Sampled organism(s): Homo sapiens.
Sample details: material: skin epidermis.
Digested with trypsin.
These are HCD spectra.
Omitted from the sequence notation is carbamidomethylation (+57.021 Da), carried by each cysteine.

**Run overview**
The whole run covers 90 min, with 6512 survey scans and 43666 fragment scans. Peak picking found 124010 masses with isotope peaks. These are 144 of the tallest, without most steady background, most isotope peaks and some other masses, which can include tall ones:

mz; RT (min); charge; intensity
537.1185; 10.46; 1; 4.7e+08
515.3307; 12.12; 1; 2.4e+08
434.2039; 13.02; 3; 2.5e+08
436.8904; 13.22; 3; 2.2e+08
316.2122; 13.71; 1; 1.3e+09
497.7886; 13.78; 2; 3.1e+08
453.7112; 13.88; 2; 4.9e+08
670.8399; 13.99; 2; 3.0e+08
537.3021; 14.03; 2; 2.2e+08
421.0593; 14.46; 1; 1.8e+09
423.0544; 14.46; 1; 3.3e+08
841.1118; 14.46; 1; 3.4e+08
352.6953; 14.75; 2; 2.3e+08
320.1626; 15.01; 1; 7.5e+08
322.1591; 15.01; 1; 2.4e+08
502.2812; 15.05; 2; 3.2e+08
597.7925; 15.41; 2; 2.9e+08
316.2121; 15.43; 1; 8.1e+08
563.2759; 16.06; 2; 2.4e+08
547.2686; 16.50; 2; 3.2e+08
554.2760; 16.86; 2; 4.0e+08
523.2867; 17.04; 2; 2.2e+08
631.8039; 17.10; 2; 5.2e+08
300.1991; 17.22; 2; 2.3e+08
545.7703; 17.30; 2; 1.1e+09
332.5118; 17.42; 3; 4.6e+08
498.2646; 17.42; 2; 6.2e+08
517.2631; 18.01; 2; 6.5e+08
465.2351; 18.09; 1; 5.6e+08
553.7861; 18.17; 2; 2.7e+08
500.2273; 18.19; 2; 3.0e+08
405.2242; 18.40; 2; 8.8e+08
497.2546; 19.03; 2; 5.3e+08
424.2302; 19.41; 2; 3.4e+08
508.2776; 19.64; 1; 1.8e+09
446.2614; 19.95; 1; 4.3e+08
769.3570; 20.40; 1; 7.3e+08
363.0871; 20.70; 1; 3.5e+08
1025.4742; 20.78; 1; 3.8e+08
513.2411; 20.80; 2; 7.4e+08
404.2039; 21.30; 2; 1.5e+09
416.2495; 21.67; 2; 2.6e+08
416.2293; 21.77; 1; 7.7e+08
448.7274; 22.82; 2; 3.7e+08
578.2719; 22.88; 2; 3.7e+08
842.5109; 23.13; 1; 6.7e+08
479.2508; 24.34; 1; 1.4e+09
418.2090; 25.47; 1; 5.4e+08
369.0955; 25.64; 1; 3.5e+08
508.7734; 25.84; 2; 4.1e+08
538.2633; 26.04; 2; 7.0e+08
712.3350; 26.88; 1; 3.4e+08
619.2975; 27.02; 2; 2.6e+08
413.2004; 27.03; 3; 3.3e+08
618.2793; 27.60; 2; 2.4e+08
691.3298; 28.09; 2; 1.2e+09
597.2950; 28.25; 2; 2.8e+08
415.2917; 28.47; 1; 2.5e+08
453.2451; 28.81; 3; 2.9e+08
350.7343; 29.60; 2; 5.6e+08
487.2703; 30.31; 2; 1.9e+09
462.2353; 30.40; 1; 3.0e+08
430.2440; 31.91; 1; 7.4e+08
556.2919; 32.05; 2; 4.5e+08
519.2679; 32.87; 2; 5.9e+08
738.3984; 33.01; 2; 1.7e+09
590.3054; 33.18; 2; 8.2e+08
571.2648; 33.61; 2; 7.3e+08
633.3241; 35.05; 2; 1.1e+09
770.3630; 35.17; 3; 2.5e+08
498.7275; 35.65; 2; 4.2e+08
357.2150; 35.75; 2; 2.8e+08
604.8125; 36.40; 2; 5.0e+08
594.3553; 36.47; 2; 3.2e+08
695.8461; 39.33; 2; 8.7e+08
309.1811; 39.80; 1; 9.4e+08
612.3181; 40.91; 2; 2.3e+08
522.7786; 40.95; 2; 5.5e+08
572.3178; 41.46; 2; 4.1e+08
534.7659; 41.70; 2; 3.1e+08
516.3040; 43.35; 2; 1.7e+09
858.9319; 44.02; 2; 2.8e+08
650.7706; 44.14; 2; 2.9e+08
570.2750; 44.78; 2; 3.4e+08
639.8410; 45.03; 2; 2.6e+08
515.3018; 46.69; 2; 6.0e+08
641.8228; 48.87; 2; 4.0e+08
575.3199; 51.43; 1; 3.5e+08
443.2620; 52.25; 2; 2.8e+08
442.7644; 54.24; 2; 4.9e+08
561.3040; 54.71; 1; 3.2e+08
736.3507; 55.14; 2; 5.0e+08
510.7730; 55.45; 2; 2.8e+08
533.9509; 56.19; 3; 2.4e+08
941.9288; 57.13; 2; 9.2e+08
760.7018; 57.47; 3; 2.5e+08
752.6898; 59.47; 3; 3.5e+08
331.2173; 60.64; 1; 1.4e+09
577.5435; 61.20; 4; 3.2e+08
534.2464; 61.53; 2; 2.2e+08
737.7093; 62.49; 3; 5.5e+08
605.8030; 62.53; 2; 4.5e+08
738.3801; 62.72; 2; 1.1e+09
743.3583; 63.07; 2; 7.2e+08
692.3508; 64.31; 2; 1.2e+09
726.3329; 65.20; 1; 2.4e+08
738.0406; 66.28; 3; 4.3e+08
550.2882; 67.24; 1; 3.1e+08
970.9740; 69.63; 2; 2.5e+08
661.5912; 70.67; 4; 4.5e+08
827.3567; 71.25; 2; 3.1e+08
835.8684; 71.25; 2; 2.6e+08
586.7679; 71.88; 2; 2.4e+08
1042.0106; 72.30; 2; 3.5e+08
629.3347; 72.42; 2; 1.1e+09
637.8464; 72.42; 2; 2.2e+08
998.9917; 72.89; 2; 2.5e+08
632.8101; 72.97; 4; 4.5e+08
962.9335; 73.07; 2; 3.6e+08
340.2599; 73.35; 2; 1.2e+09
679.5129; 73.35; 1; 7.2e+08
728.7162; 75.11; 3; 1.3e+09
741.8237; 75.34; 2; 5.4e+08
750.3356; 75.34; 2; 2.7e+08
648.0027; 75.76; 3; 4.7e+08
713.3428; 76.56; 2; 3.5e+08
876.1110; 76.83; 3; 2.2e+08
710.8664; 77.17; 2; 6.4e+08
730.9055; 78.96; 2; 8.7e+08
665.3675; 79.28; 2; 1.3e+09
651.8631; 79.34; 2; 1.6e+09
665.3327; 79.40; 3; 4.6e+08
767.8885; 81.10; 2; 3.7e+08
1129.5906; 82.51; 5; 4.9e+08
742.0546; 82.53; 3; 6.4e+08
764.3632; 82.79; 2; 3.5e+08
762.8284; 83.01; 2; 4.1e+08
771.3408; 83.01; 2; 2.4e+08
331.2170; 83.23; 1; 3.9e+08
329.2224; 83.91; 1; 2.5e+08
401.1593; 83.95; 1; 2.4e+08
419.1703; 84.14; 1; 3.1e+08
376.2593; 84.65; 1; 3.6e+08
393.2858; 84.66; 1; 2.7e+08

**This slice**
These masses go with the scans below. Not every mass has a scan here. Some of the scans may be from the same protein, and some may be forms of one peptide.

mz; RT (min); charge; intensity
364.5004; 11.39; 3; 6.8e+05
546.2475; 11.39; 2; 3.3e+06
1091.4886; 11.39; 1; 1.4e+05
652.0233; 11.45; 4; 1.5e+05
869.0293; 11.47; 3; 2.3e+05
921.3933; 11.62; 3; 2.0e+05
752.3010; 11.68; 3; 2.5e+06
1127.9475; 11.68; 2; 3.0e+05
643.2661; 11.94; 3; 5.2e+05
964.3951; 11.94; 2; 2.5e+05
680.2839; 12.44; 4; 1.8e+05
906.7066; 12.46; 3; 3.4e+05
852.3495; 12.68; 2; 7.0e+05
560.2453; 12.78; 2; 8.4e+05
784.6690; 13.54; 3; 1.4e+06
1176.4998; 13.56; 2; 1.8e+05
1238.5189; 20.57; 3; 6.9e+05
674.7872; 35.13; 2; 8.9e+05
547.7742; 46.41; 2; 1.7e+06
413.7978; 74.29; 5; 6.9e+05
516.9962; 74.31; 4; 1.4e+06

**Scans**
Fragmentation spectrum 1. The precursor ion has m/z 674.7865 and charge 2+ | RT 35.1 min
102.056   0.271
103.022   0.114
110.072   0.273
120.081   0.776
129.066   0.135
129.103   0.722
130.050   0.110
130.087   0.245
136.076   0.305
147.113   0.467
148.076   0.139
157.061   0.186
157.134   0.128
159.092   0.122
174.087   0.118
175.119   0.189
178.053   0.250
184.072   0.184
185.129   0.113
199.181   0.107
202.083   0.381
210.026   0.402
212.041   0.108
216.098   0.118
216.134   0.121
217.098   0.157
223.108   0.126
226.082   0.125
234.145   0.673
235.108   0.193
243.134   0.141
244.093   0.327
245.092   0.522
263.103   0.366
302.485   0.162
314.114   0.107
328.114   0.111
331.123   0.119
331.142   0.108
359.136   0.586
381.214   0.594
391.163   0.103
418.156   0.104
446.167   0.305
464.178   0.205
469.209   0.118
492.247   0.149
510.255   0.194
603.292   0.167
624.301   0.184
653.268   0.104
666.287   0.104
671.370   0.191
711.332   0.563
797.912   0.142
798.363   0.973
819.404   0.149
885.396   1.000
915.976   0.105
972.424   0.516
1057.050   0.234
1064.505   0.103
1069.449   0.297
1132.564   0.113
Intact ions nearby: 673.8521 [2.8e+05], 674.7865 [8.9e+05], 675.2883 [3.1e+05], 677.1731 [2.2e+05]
Matched peaks: y1 +K = 147.113, y2 +S = 234.145, y3 +F = 381.214, y4 +E = 510.255, y5 +N = 624.301, y6 +S = 711.332, y7 +S = 798.363, y8 +S = 885.396, y9 +S = 972.424, b2 +[Formyl]-FS = 263.103, b4 +NS = 464.178, y1-H2O = 129.103, y1-NH3 = 130.087, y2-H2O = 216.134, y4-H2O = 492.247, y10-NH3 = 1069.449, b2-H2O = 245.092, b3-H2O = 359.136, b4-H2O = 446.167, a1 = 148.076, a2 = 235.108, SN-CO internal = 174.087, SN-H2O internal = 184.072, SN internal = 202.083, NE-CO internal = 216.098, NE-H2O internal = 226.082, NE internal = 244.093, SNE internal = 331.123, NEF internal = 391.163, SSNE internal = 418.156, imm. E = 102.056, imm. F = 120.081
Proposed sequence: [Formyl]-FSNSSSSNEFSK
Confidence: 90%
Not ruled out: none found

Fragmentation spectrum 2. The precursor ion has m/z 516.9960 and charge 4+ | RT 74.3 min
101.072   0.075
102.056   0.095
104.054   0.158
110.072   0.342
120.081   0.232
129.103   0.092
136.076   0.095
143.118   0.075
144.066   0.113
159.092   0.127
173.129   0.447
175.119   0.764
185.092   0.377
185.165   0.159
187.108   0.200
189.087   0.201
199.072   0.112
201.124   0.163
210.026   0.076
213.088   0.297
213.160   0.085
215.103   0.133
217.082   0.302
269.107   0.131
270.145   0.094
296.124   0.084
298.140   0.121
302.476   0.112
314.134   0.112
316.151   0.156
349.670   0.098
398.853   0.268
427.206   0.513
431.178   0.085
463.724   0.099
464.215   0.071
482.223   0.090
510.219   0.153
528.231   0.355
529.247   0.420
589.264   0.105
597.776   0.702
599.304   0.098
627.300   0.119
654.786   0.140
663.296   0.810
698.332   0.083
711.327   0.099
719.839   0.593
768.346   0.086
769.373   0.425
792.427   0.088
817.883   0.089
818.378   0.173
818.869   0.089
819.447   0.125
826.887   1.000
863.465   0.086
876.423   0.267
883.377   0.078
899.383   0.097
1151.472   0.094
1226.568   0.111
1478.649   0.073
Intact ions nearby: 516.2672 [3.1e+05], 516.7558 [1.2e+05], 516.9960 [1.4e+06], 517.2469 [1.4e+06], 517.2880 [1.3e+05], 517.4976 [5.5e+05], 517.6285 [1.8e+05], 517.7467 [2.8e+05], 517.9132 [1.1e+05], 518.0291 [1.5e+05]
Matched peaks: y1 +R = 175.119, y3 +HD = 427.206, y5 +RD = 698.332, y5++ = 349.670, y7++ +LD = 463.724, y8++ +M = 529.247, y9++ +H = 597.776, y9+++ = 398.853, y10++ +M = 663.296, y11++ +I = 719.839, y12++ +V = 769.373, y13++ +D = 826.887, y14++ +V = 876.423, b2 +PD = 213.088, b3 +T = 314.134, b5 +VD = 528.231, b6 +V = 627.300, y9-NH3++ = 589.264, y10-NH3++ = 654.786, y11-NH3++ = 711.327, y13-H2O++ = 817.883, y13-NH3++ = 818.378, b3-H2O = 296.124, b5-H2O = 510.219, a2 = 185.092, a6 = 599.304, TV-CO internal = 173.129, VI-CO internal = 185.165, VD-CO internal = 187.108, DT-CO internal = 189.087, DT-H2O internal = 199.072, TV internal = 201.124, VI internal = 213.160, VD internal = 215.103, DT internal = 217.082, MH internal = 269.107, DTV-H2O internal = 298.140, DTV internal = 316.151, DTVD internal = 431.178, imm. M = 104.054, imm. H = 110.072
Proposed sequence: PDTVDVIMHMLDRDHDR
Confidence: 99%
Not ruled out: none found

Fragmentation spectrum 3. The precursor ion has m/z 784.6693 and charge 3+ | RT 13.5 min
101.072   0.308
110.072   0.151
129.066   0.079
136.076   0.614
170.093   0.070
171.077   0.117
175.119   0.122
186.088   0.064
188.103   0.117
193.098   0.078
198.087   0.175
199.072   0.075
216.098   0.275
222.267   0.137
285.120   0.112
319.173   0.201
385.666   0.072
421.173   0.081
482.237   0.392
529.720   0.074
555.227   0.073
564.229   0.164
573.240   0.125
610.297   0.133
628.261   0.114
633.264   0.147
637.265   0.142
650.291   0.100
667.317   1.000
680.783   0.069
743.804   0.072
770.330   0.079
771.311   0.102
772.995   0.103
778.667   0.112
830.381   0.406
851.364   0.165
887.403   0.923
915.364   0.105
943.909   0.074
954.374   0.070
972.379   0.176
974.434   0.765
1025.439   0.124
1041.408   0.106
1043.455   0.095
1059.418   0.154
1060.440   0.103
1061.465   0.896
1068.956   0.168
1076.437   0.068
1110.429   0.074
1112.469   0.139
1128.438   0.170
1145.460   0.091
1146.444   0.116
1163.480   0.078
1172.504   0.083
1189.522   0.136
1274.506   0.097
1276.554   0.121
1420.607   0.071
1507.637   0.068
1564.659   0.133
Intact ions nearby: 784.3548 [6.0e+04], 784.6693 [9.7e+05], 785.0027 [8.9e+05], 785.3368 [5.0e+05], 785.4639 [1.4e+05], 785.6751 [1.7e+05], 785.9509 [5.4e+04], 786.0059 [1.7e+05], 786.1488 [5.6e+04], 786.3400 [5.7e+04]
Matched peaks: y1 +R = 175.119, y3 +GS = 319.173, y4 +Y = 482.237, y5 +Q = 610.297, y6 +G = 667.317, y7 +Y = 830.381, y8 +G = 887.403, y9 +S = 974.434, y10 +S = 1061.465, y11 +Q = 1189.522, y12 +S = 1276.554, y14 +GS = 1420.607, y15 +S = 1507.637, y16 +G = 1564.659, y17++ +H = 851.364, y19++ +GQ = 943.909, y20++ +Y = 1025.439, y21++ +S = 1068.956, y22++ +S = 1112.469, b2 +QS = 216.098, b11 = 1076.437, b12 +S = 1163.480, y6-NH3 = 650.291, y10-H2O = 1043.455, y11-NH3 = 1172.504, y21-NH3++ = 1060.440, b2-H2O = 198.087, b2-NH3 = 199.072, b3-H2O = 285.120, b6-H2O = 633.264, b7-H2O = 770.330, b7-NH3 = 771.311, b7-H2O++ = 385.666, b9-NH3 = 915.364, b10-NH3 = 972.379, b11-NH3 = 1059.418, b11-H2O++ = 529.720, b12-H2O = 1145.460, b12-NH3 = 1146.444, b12-H2O++ = 573.240, b13-NH3 = 1274.506, b13-H2O++ = 637.265, b14-H2O++ = 680.783, a1 = 101.072, a2 = 188.103, p-H2O+++ = 778.667, GQ internal = 186.088, imm. H = 110.072, imm. Y = 136.076
Proposed sequence: QSSYGQHGSGSSQSSGYGQYGSR
Confidence: 99%
Not ruled out: none found

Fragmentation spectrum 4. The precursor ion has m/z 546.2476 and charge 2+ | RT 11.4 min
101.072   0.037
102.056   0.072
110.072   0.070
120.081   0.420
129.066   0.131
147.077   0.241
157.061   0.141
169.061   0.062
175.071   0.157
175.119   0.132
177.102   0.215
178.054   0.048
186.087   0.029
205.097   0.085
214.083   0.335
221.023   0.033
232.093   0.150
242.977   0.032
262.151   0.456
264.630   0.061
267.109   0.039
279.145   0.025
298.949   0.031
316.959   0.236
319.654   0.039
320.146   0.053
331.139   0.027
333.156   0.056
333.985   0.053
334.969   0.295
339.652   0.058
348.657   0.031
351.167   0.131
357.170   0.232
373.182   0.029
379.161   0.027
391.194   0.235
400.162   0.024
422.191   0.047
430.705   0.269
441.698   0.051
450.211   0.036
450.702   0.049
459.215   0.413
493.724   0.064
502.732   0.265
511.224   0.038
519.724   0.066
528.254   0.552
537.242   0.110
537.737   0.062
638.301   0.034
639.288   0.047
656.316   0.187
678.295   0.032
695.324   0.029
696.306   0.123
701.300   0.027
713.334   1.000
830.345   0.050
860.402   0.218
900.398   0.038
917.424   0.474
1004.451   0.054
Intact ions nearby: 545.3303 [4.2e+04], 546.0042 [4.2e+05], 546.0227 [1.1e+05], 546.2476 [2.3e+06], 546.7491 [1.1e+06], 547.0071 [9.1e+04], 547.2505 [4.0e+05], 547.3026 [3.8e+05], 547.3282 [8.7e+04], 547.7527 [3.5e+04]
Matched peaks: y1 +R = 175.119, y2 +S = 262.151, y3 +E = 391.194, y4 +H = 528.254, y5 +Q = 656.316, y6 +G = 713.334, y6++ = 357.170, y7 +F = 860.402, y7++ = 430.705, y8 +G = 917.424, y8++ = 459.215, y9 +S = 1004.451, y9++ = 502.732, b2 +SS = 175.071, b3 +G = 232.093, b4 +F = 379.161, b7 +GQH = 701.300, b8 +E = 830.345, y3-H2O = 373.182, y4-NH3 = 511.224, y5-H2O = 638.301, y5-NH3 = 639.288, y5-H2O++ = 319.654, y5-NH3++ = 320.146, y6-H2O = 695.324, y6-NH3 = 696.306, y6-NH3++ = 348.657, y7-NH3++ = 422.191, y8-NH3 = 900.398, y8-H2O++ = 450.211, y8-NH3++ = 450.702, y9-H2O++ = 493.724, b2-H2O = 157.061, b3-H2O = 214.083, a2 = 147.077, a4 = 351.167, p-H2O++ = 537.242, p-NH3++ = 537.737, GF-CO internal = 177.102, GQ internal = 186.087, GF internal = 205.097, HE internal = 267.109, FGQ internal = 333.156, imm. Q = 101.072, imm. E = 102.056, imm. H = 110.072, imm. F = 120.081
Proposed sequence: SSGFGQHESR
Confidence: 99%
Not ruled out: none found

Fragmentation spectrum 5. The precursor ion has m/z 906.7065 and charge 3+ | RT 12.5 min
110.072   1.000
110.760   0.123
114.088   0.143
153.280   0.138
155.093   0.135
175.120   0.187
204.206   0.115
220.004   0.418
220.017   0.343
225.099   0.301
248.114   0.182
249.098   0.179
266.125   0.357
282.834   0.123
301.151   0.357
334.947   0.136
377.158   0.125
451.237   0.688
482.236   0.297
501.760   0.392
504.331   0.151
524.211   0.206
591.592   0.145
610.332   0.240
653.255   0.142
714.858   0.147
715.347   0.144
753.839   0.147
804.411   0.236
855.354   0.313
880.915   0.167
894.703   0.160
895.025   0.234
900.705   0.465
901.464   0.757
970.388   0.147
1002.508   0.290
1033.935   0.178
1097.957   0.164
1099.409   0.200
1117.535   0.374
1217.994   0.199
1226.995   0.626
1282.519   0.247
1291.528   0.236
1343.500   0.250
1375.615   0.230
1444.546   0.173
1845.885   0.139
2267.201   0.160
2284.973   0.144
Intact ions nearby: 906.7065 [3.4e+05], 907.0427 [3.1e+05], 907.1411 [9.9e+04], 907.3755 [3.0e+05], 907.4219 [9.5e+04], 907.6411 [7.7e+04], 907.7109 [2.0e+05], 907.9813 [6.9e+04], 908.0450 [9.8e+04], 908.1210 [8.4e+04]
Matched peaks: y1 +R = 175.120, y4 +SGY = 482.236, y5 +K = 610.332, y7 +GH = 804.411, y8 +P = 901.464, y8++ = 451.237, y9 +T = 1002.508, y9++ = 501.760, y10 +D = 1117.535, y12 +EE = 1375.615, y19++ = 1097.957, y21++ +EE = 1226.995, b2 +HQ = 266.125, b4 +EE = 524.211, b5 +E = 653.255, b8 +SET = 970.388, b9 +E = 1099.409, b11 +ED = 1343.500, y21-H2O++ = 1217.994, y22-NH3++ = 1282.519, b2-H2O = 248.114, b2-NH3 = 249.098, b3-H2O = 377.158, p-H2O+++ = 900.705, imm. H = 110.072
Proposed sequence: HQEEESETEEDEEDTPGHKSGYR
Confidence: 99%
Not ruled out: none found

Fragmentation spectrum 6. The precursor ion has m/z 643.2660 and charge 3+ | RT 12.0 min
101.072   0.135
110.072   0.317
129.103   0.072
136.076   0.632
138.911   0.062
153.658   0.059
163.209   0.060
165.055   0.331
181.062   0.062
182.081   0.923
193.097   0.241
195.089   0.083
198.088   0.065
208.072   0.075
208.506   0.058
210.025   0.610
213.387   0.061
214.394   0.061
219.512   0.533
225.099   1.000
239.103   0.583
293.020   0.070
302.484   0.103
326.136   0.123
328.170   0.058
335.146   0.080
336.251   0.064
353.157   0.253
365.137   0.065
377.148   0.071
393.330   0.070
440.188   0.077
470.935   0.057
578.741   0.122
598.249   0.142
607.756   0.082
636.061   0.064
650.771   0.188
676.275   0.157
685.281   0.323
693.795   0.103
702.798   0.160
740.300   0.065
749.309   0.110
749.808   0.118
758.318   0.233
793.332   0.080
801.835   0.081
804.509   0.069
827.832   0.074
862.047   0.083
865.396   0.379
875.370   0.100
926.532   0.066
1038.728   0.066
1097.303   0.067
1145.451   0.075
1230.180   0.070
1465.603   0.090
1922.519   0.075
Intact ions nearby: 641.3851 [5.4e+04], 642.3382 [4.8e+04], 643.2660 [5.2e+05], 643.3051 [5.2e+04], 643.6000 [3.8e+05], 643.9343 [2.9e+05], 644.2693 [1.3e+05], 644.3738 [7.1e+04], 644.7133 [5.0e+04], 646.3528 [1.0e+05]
Matched peaks: y1 +Y = 182.081, y2 +G = 239.103, y3 +S = 326.136, b2 +SH = 225.099, b3 +Q = 353.157, b4 +S = 440.188, b8 = 875.370, b11++ +HGS = 578.741, b13++ +GS = 650.771, b15++ +SQ = 758.318, b16++ +S = 801.835, b3-H2O = 335.146, b12-H2O++ = 598.249, b14-H2O++ = 685.281, b15-H2O++ = 749.309, b15-NH3++ = 749.808, HG internal = 195.089, imm. Q = 101.072, imm. H = 110.072, imm. Y = 136.076
Proposed sequence: SHQSSYGQHGSGSSQSSGY
Confidence: 99%
Not ruled out: none found

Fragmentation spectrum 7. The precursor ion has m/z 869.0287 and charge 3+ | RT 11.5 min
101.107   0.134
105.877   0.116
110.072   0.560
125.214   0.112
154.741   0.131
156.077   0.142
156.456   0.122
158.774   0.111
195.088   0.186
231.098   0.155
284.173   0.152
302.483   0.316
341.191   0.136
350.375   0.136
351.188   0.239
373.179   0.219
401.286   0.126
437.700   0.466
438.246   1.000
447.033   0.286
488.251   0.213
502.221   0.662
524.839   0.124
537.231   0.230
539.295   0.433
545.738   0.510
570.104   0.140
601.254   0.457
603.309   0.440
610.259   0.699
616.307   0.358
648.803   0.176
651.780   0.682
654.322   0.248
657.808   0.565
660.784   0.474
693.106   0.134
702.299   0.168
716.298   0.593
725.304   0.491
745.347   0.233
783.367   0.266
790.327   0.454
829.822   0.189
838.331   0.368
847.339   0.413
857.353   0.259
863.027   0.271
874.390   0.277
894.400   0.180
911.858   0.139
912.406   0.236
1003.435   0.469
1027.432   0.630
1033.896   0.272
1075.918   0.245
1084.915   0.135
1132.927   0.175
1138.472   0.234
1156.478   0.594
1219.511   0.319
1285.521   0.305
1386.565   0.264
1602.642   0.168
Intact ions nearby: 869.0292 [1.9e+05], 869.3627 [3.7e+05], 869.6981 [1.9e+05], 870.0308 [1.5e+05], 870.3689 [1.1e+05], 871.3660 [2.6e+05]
Matched peaks: y2 +HK = 284.173, y3 +G = 341.191, y4 +P = 438.246, y5 +T = 539.295, y6 +D = 654.322, y7 +E = 783.367, y8 +E = 912.406, y9 +D = 1027.432, y10 +E = 1156.478, y11 +E = 1285.521, y12 +T = 1386.565, y14 +SE = 1602.642, b2 +GH = 195.088, b3 +R = 351.188, b4 +H = 488.251, b5 +Q = 616.307, b6 +E = 745.347, b6++ = 373.179, b7 +E = 874.390, b7++ = 437.700, b8 +E = 1003.435, b8++ = 502.221, b9++ +S = 545.738, b10 +E = 1219.511, b10++ = 610.259, b11++ +T = 660.784, b12++ +E = 725.304, b14++ +ED = 847.339, b15++ +E = 911.858, b17++ +ED = 1033.896, y8-H2O = 894.400, y10-H2O = 1138.472, b10-H2O++ = 601.254, b11-H2O++ = 651.780, b12-H2O++ = 716.298, b14-H2O++ = 838.331, p-H2O+++ = 863.027, ET internal = 231.098, imm. K = 101.107, imm. H = 110.072
Proposed sequence: GHRHQEEESETEEDEEDTPGHK
Confidence: 99%
Not ruled out: none found

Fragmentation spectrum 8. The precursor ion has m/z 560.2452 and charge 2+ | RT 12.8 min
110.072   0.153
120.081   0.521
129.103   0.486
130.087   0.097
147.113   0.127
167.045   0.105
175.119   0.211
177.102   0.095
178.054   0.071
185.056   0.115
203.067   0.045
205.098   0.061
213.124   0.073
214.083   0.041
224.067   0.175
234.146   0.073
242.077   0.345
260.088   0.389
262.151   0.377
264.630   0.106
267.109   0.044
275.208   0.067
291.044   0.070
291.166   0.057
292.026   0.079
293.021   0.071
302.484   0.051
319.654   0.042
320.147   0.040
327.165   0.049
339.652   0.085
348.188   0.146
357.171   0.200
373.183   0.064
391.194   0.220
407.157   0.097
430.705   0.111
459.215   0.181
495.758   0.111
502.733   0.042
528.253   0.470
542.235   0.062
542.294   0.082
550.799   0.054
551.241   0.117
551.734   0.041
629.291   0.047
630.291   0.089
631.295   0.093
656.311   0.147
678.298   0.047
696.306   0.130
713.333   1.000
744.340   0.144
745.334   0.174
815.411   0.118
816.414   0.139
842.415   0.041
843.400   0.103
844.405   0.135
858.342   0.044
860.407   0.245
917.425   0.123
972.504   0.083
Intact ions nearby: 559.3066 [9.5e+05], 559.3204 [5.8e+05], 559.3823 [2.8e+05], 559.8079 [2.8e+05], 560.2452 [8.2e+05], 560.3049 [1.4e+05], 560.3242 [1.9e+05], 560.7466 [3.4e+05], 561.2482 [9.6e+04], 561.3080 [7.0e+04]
Against scan 4, this peptide measures about 28.00 Da heavier. The peaks in common include scan 4's y5, y6, y6++, y7, y7++, y8, y8++ and y9++. Moved by the same mass: scan 4's b2 to 203.067, b3 to 260.088, b4 to 407.157, b8 to 858.342.
Matched peaks: y1 +R = 175.119, y2 +S = 262.151, y3 +E = 391.194, y4 +H = 528.253, y5 +Q = 656.311, y6 +G = 713.333, y6++ = 357.171, y7 +F = 860.407, y7++ = 430.705, y8 +G = 917.425, y8++ = 459.215, y9++ +S = 502.733, b2 +[Formyl]-SS = 203.067, b3 +G = 260.088, b4 +F = 407.157, b8 = 858.342, y3-H2O = 373.183, y5-H2O++ = 319.654, y5-NH3++ = 320.147, y6-NH3 = 696.306, b2-H2O = 185.056, b3-H2O = 242.077, p-H2O++ = 551.241, p-NH3++ = 551.734, GF-CO internal = 177.102, GF internal = 205.098, HE internal = 267.109, imm. H = 110.072, imm. F = 120.081
Proposed sequence: [Formyl]-SSGFGQHESR
Confidence: 90%
Not ruled out: none found

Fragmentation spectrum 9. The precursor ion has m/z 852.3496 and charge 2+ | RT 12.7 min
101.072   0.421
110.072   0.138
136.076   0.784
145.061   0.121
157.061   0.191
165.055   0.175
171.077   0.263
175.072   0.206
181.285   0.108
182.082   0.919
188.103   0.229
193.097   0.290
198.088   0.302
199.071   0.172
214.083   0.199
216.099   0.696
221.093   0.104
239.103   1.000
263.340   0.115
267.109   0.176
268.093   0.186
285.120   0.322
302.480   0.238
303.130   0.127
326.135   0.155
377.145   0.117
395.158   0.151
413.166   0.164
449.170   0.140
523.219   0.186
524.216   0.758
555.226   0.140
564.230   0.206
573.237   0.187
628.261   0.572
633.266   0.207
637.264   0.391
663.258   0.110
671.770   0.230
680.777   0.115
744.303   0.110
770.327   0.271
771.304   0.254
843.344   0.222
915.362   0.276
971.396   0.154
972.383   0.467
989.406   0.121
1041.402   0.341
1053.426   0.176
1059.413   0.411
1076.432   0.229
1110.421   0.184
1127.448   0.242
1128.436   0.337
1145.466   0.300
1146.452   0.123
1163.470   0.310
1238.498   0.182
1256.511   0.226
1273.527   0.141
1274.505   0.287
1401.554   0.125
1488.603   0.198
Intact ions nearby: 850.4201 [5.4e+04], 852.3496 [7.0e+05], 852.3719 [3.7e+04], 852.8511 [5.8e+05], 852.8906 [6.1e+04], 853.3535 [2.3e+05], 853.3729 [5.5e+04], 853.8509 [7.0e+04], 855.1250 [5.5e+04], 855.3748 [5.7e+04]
Against scan 6, this peptide measures about 224.09 Da lighter. Shared peaks include scan 6's y1, y2 and y3. Shifted by that mass: that scan's b4 to 216.099 (b2 here).
Matched peaks: y1 +Y = 182.082, y2 +G = 239.103, y3 +S = 326.135, y4 +S = 413.166, y6 +SQ = 628.261, y11 = 1053.426, y13 +GQ = 1238.498, y14 +Y = 1401.554, y15 +S = 1488.603, b2 +QS = 216.099, b3 +S = 303.130, b5 +YG = 523.219, b10 = 989.406, b11 +S = 1076.432, b12 +S = 1163.470, y2-H2O = 221.093, y4-H2O = 395.158, b2-H2O = 198.088, b2-NH3 = 199.071, b3-H2O = 285.120, b4-NH3 = 449.170, b6-H2O = 633.266, b7-H2O = 770.327, b7-NH3 = 771.304, b9-NH3 = 915.362, b10-H2O = 971.396, b10-NH3 = 972.383, b11-NH3 = 1059.413, b12-H2O = 1145.466, b12-NH3 = 1146.452, b12-H2O++ = 573.237, b13-H2O = 1273.527, b13-NH3 = 1274.505, b13-H2O++ = 637.264, b14-H2O++ = 680.777, a1 = 101.072, a2 = 188.103, p-H2O++ = 843.344, GS internal = 145.061, SS-H2O internal = 157.061, SS internal = 175.072, imm. H = 110.072, imm. Y = 136.076
Proposed sequence: QSSYGQHGSGSSQSSGY
Confidence: 99%
Not ruled out: none found

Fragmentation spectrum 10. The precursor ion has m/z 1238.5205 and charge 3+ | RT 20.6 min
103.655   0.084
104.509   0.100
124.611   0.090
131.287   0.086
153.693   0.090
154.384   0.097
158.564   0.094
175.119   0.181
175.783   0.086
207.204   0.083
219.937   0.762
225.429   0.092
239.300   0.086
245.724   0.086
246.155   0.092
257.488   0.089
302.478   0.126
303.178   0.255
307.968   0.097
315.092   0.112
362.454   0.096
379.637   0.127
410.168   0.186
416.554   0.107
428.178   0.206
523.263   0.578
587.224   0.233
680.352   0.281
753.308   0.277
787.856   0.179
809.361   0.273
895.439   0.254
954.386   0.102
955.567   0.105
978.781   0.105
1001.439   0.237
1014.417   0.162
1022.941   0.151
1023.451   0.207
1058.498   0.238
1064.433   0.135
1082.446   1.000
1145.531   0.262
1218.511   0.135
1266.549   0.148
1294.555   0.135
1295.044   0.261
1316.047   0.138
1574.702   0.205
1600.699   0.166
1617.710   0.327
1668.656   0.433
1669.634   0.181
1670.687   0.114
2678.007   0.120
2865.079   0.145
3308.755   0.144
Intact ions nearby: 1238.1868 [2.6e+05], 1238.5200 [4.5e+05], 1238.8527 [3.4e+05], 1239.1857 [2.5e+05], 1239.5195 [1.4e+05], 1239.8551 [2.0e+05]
Matched peaks: y1 +R = 175.119, y2 +A = 246.155, y3 +G = 303.178, y5 +GY = 523.263, y8 +SQ[Deamidated]R = 895.439, y9 +Y = 1058.498, y10 +S = 1145.531, y14 = 1617.710, y14++ = 809.361, y18++ = 1022.941, y24++ = 1316.047, b8 = 753.308, b11 +SGG = 954.386, b12 +Q = 1082.446, b14 +PS = 1266.549, b18 = 1668.656, y14-NH3 = 1600.699, y18-NH3++ = 1014.417, b12-H2O = 1064.433, PESN internal = 428.178, PSGCGQ internal = 587.224, y18++ iso1 = 1023.451
Proposed sequence: GGQGHGCVSGGQPSGCGQPESNPCSQSYSQ[Deamidated]RGYGAR via the M+1 peak
Confidence: 85%
Not ruled out: none found

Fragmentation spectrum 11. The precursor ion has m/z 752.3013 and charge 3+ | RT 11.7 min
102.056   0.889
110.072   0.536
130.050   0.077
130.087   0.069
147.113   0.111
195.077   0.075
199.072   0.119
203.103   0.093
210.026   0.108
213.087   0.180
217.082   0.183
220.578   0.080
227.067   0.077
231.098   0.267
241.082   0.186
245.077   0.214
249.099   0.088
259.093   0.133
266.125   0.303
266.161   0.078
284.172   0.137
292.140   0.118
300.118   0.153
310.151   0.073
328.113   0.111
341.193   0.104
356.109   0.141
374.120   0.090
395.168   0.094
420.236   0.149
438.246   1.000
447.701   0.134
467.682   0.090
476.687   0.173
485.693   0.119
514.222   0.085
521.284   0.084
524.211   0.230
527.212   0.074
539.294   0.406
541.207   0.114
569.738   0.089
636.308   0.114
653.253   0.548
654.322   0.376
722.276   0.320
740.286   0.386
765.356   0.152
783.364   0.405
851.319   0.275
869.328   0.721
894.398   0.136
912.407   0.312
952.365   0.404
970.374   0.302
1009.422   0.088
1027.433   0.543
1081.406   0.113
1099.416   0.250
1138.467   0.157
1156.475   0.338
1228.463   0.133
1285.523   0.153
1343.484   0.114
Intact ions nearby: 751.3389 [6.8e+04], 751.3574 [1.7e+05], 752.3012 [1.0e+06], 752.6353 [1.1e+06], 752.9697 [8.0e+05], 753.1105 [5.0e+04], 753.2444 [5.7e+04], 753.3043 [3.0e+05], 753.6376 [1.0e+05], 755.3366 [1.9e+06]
Compared with scan 7, this peptide measures about 350.18 Da lighter. Shared peaks include that scan's y4, y5, y6, y7, y8, y9, y10 and y11. Shifted by that mass: scan 7's b5 to 266.125 (b2 here), b6 to 395.168 (b3 here), b7 to 524.211 (b4 here), b8 to 653.253 (b5 here), b10 to 869.328 (b7 here).
Matched peaks: y1 +K = 147.113, y2 +H = 284.172, y3 +G = 341.193, y4 +P = 438.246, y5 +T = 539.294, y6 +D = 654.322, y7 +E = 783.364, y8 +E = 912.407, y9 +D = 1027.433, y9++ = 514.222, y10 +E = 1156.475, y11 +E = 1285.523, b2 +HQ = 266.125, b3 +E = 395.168, b4 +E = 524.211, b5 +E = 653.253, b6 +S = 740.286, b7 +E = 869.328, b8 +T = 970.374, b8++ = 485.693, b9 +E = 1099.416, b10 +E = 1228.463, b11 +D = 1343.484, y1-NH3 = 130.087, y2-H2O = 266.161, y4-H2O = 420.236, y5-H2O = 521.284, y6-H2O = 636.308, y7-H2O = 765.356, y8-H2O = 894.398, y8-H2O++ = 447.701, y9-H2O = 1009.422, y10-H2O = 1138.467, y10-H2O++ = 569.738, b2-NH3 = 249.099, b6-H2O = 722.276, b7-H2O = 851.319, b8-H2O = 952.365, b8-H2O++ = 476.687, b9-H2O = 1081.406, b9-H2O++ = 541.207, ES-H2O internal = 199.072, ET-CO internal = 203.103, ET-H2O internal = 213.087, ES internal = 217.082, ED-H2O internal = 227.067, ET internal = 231.098, EE-H2O internal = 241.082, ED internal = 245.077, EE internal = 259.093, PGH internal = 292.140, EED-H2O internal = 356.109, EED internal = 374.120, imm. E = 102.056, imm. H = 110.072
Proposed sequence: HQEEESETEEDEEDTPGHK
Confidence: 99%
Not ruled out: none found

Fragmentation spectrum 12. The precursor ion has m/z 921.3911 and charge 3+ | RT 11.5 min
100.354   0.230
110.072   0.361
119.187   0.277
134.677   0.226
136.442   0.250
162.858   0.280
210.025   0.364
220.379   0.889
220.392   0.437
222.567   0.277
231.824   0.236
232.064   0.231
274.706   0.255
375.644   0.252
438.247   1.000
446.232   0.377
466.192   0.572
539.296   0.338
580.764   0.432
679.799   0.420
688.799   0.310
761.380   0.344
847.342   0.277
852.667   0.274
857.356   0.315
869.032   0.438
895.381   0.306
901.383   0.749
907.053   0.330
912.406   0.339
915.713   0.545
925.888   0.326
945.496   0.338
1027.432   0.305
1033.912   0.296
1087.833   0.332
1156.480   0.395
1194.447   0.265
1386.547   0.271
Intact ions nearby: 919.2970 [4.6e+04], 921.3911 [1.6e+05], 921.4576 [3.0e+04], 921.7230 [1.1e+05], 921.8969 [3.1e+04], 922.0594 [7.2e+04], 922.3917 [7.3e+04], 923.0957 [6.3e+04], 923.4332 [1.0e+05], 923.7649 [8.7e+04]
Relative to scan 7, this peptide measures about 157.09 Da heavier. The peaks in common include scan 7's y4, y5, y8, y9, y10 and y12. Moved by the same mass, divided by the ion's charge: that scan's b8++ to 580.764 (b9++ here), b10++ to 688.799 (b11++ here), b14++ to 925.888 (b15++ here).
Matched peaks: y4 = 438.247, y5 +T = 539.296, y8 +EED = 912.406, y9 +D = 1027.432, y10 +E = 1156.480, y12 +TE = 1386.547, b9++ = 580.764, b11++ +SE = 688.799, b15++ = 925.888, y8-NH3 = 895.381, b11-H2O++ = 679.799, p-NH3+++ = 915.713, imm. H = 110.072
Proposed sequence: RGHRHQ[Deamidated]EEESETEEDEEDTPGHK
Confidence: 75%
Not ruled out: none found

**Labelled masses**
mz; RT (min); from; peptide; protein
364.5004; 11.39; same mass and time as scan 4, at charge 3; SSGFGQHESR; FLG2
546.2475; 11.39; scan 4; SSGFGQHESR; FLG2
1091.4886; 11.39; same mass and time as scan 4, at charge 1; SSGFGQHESR; FLG2
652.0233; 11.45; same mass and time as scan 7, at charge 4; GHRHQEEESETEEDEEDTPGHK; FLG2
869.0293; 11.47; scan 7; GHRHQEEESETEEDEEDTPGHK; FLG2
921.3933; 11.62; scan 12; RGHRHQ[Deamidated]EEESETEEDEEDTPGHK (uncertain); FLG2, if the peptide is right
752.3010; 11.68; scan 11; HQEEESETEEDEEDTPGHK; FLG2
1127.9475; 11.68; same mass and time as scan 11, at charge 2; HQEEESETEEDEEDTPGHK; FLG2
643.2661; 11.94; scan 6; SHQSSYGQHGSGSSQSSGY; FLG2
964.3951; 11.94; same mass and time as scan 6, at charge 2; SHQSSYGQHGSGSSQSSGY; FLG2
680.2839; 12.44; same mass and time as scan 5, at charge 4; HQEEESETEEDEEDTPGHKSGYR; FLG2
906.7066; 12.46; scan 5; HQEEESETEEDEEDTPGHKSGYR; FLG2
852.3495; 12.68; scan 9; QSSYGQHGSGSSQSSGY; FLG2
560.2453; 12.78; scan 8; [Formyl]-SSGFGQHESR; FLG2
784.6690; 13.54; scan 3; QSSYGQHGSGSSQSSGYGQYGSR; FLG2
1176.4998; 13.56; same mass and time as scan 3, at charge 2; QSSYGQHGSGSSQSSGYGQYGSR; FLG2
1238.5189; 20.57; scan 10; GGQGHGCVSGGQPSGCGQPESNPCSQSYSQ[Deamidated]RGYGAR via the M+1 peak; FLG2
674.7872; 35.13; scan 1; [Formyl]-FSNSSSSNEFSK; FLG2
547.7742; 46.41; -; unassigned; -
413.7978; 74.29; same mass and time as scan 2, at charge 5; PDTVDVIMHMLDRDHDR; FLG2
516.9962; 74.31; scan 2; PDTVDVIMHMLDRDHDR; FLG2

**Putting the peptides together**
- Scans 1, 2, 3, 4, 5, 6, 7, 8, 9, 10 and 11: 10 peptides of Filaggrin-2 (FLG2, Q5D862). These scans cover residues 51-67, 105-130, 323-358, 404-415, 528-537, 540-562 and 840-858 of its 2391 residues. Scan 12 may belong here too.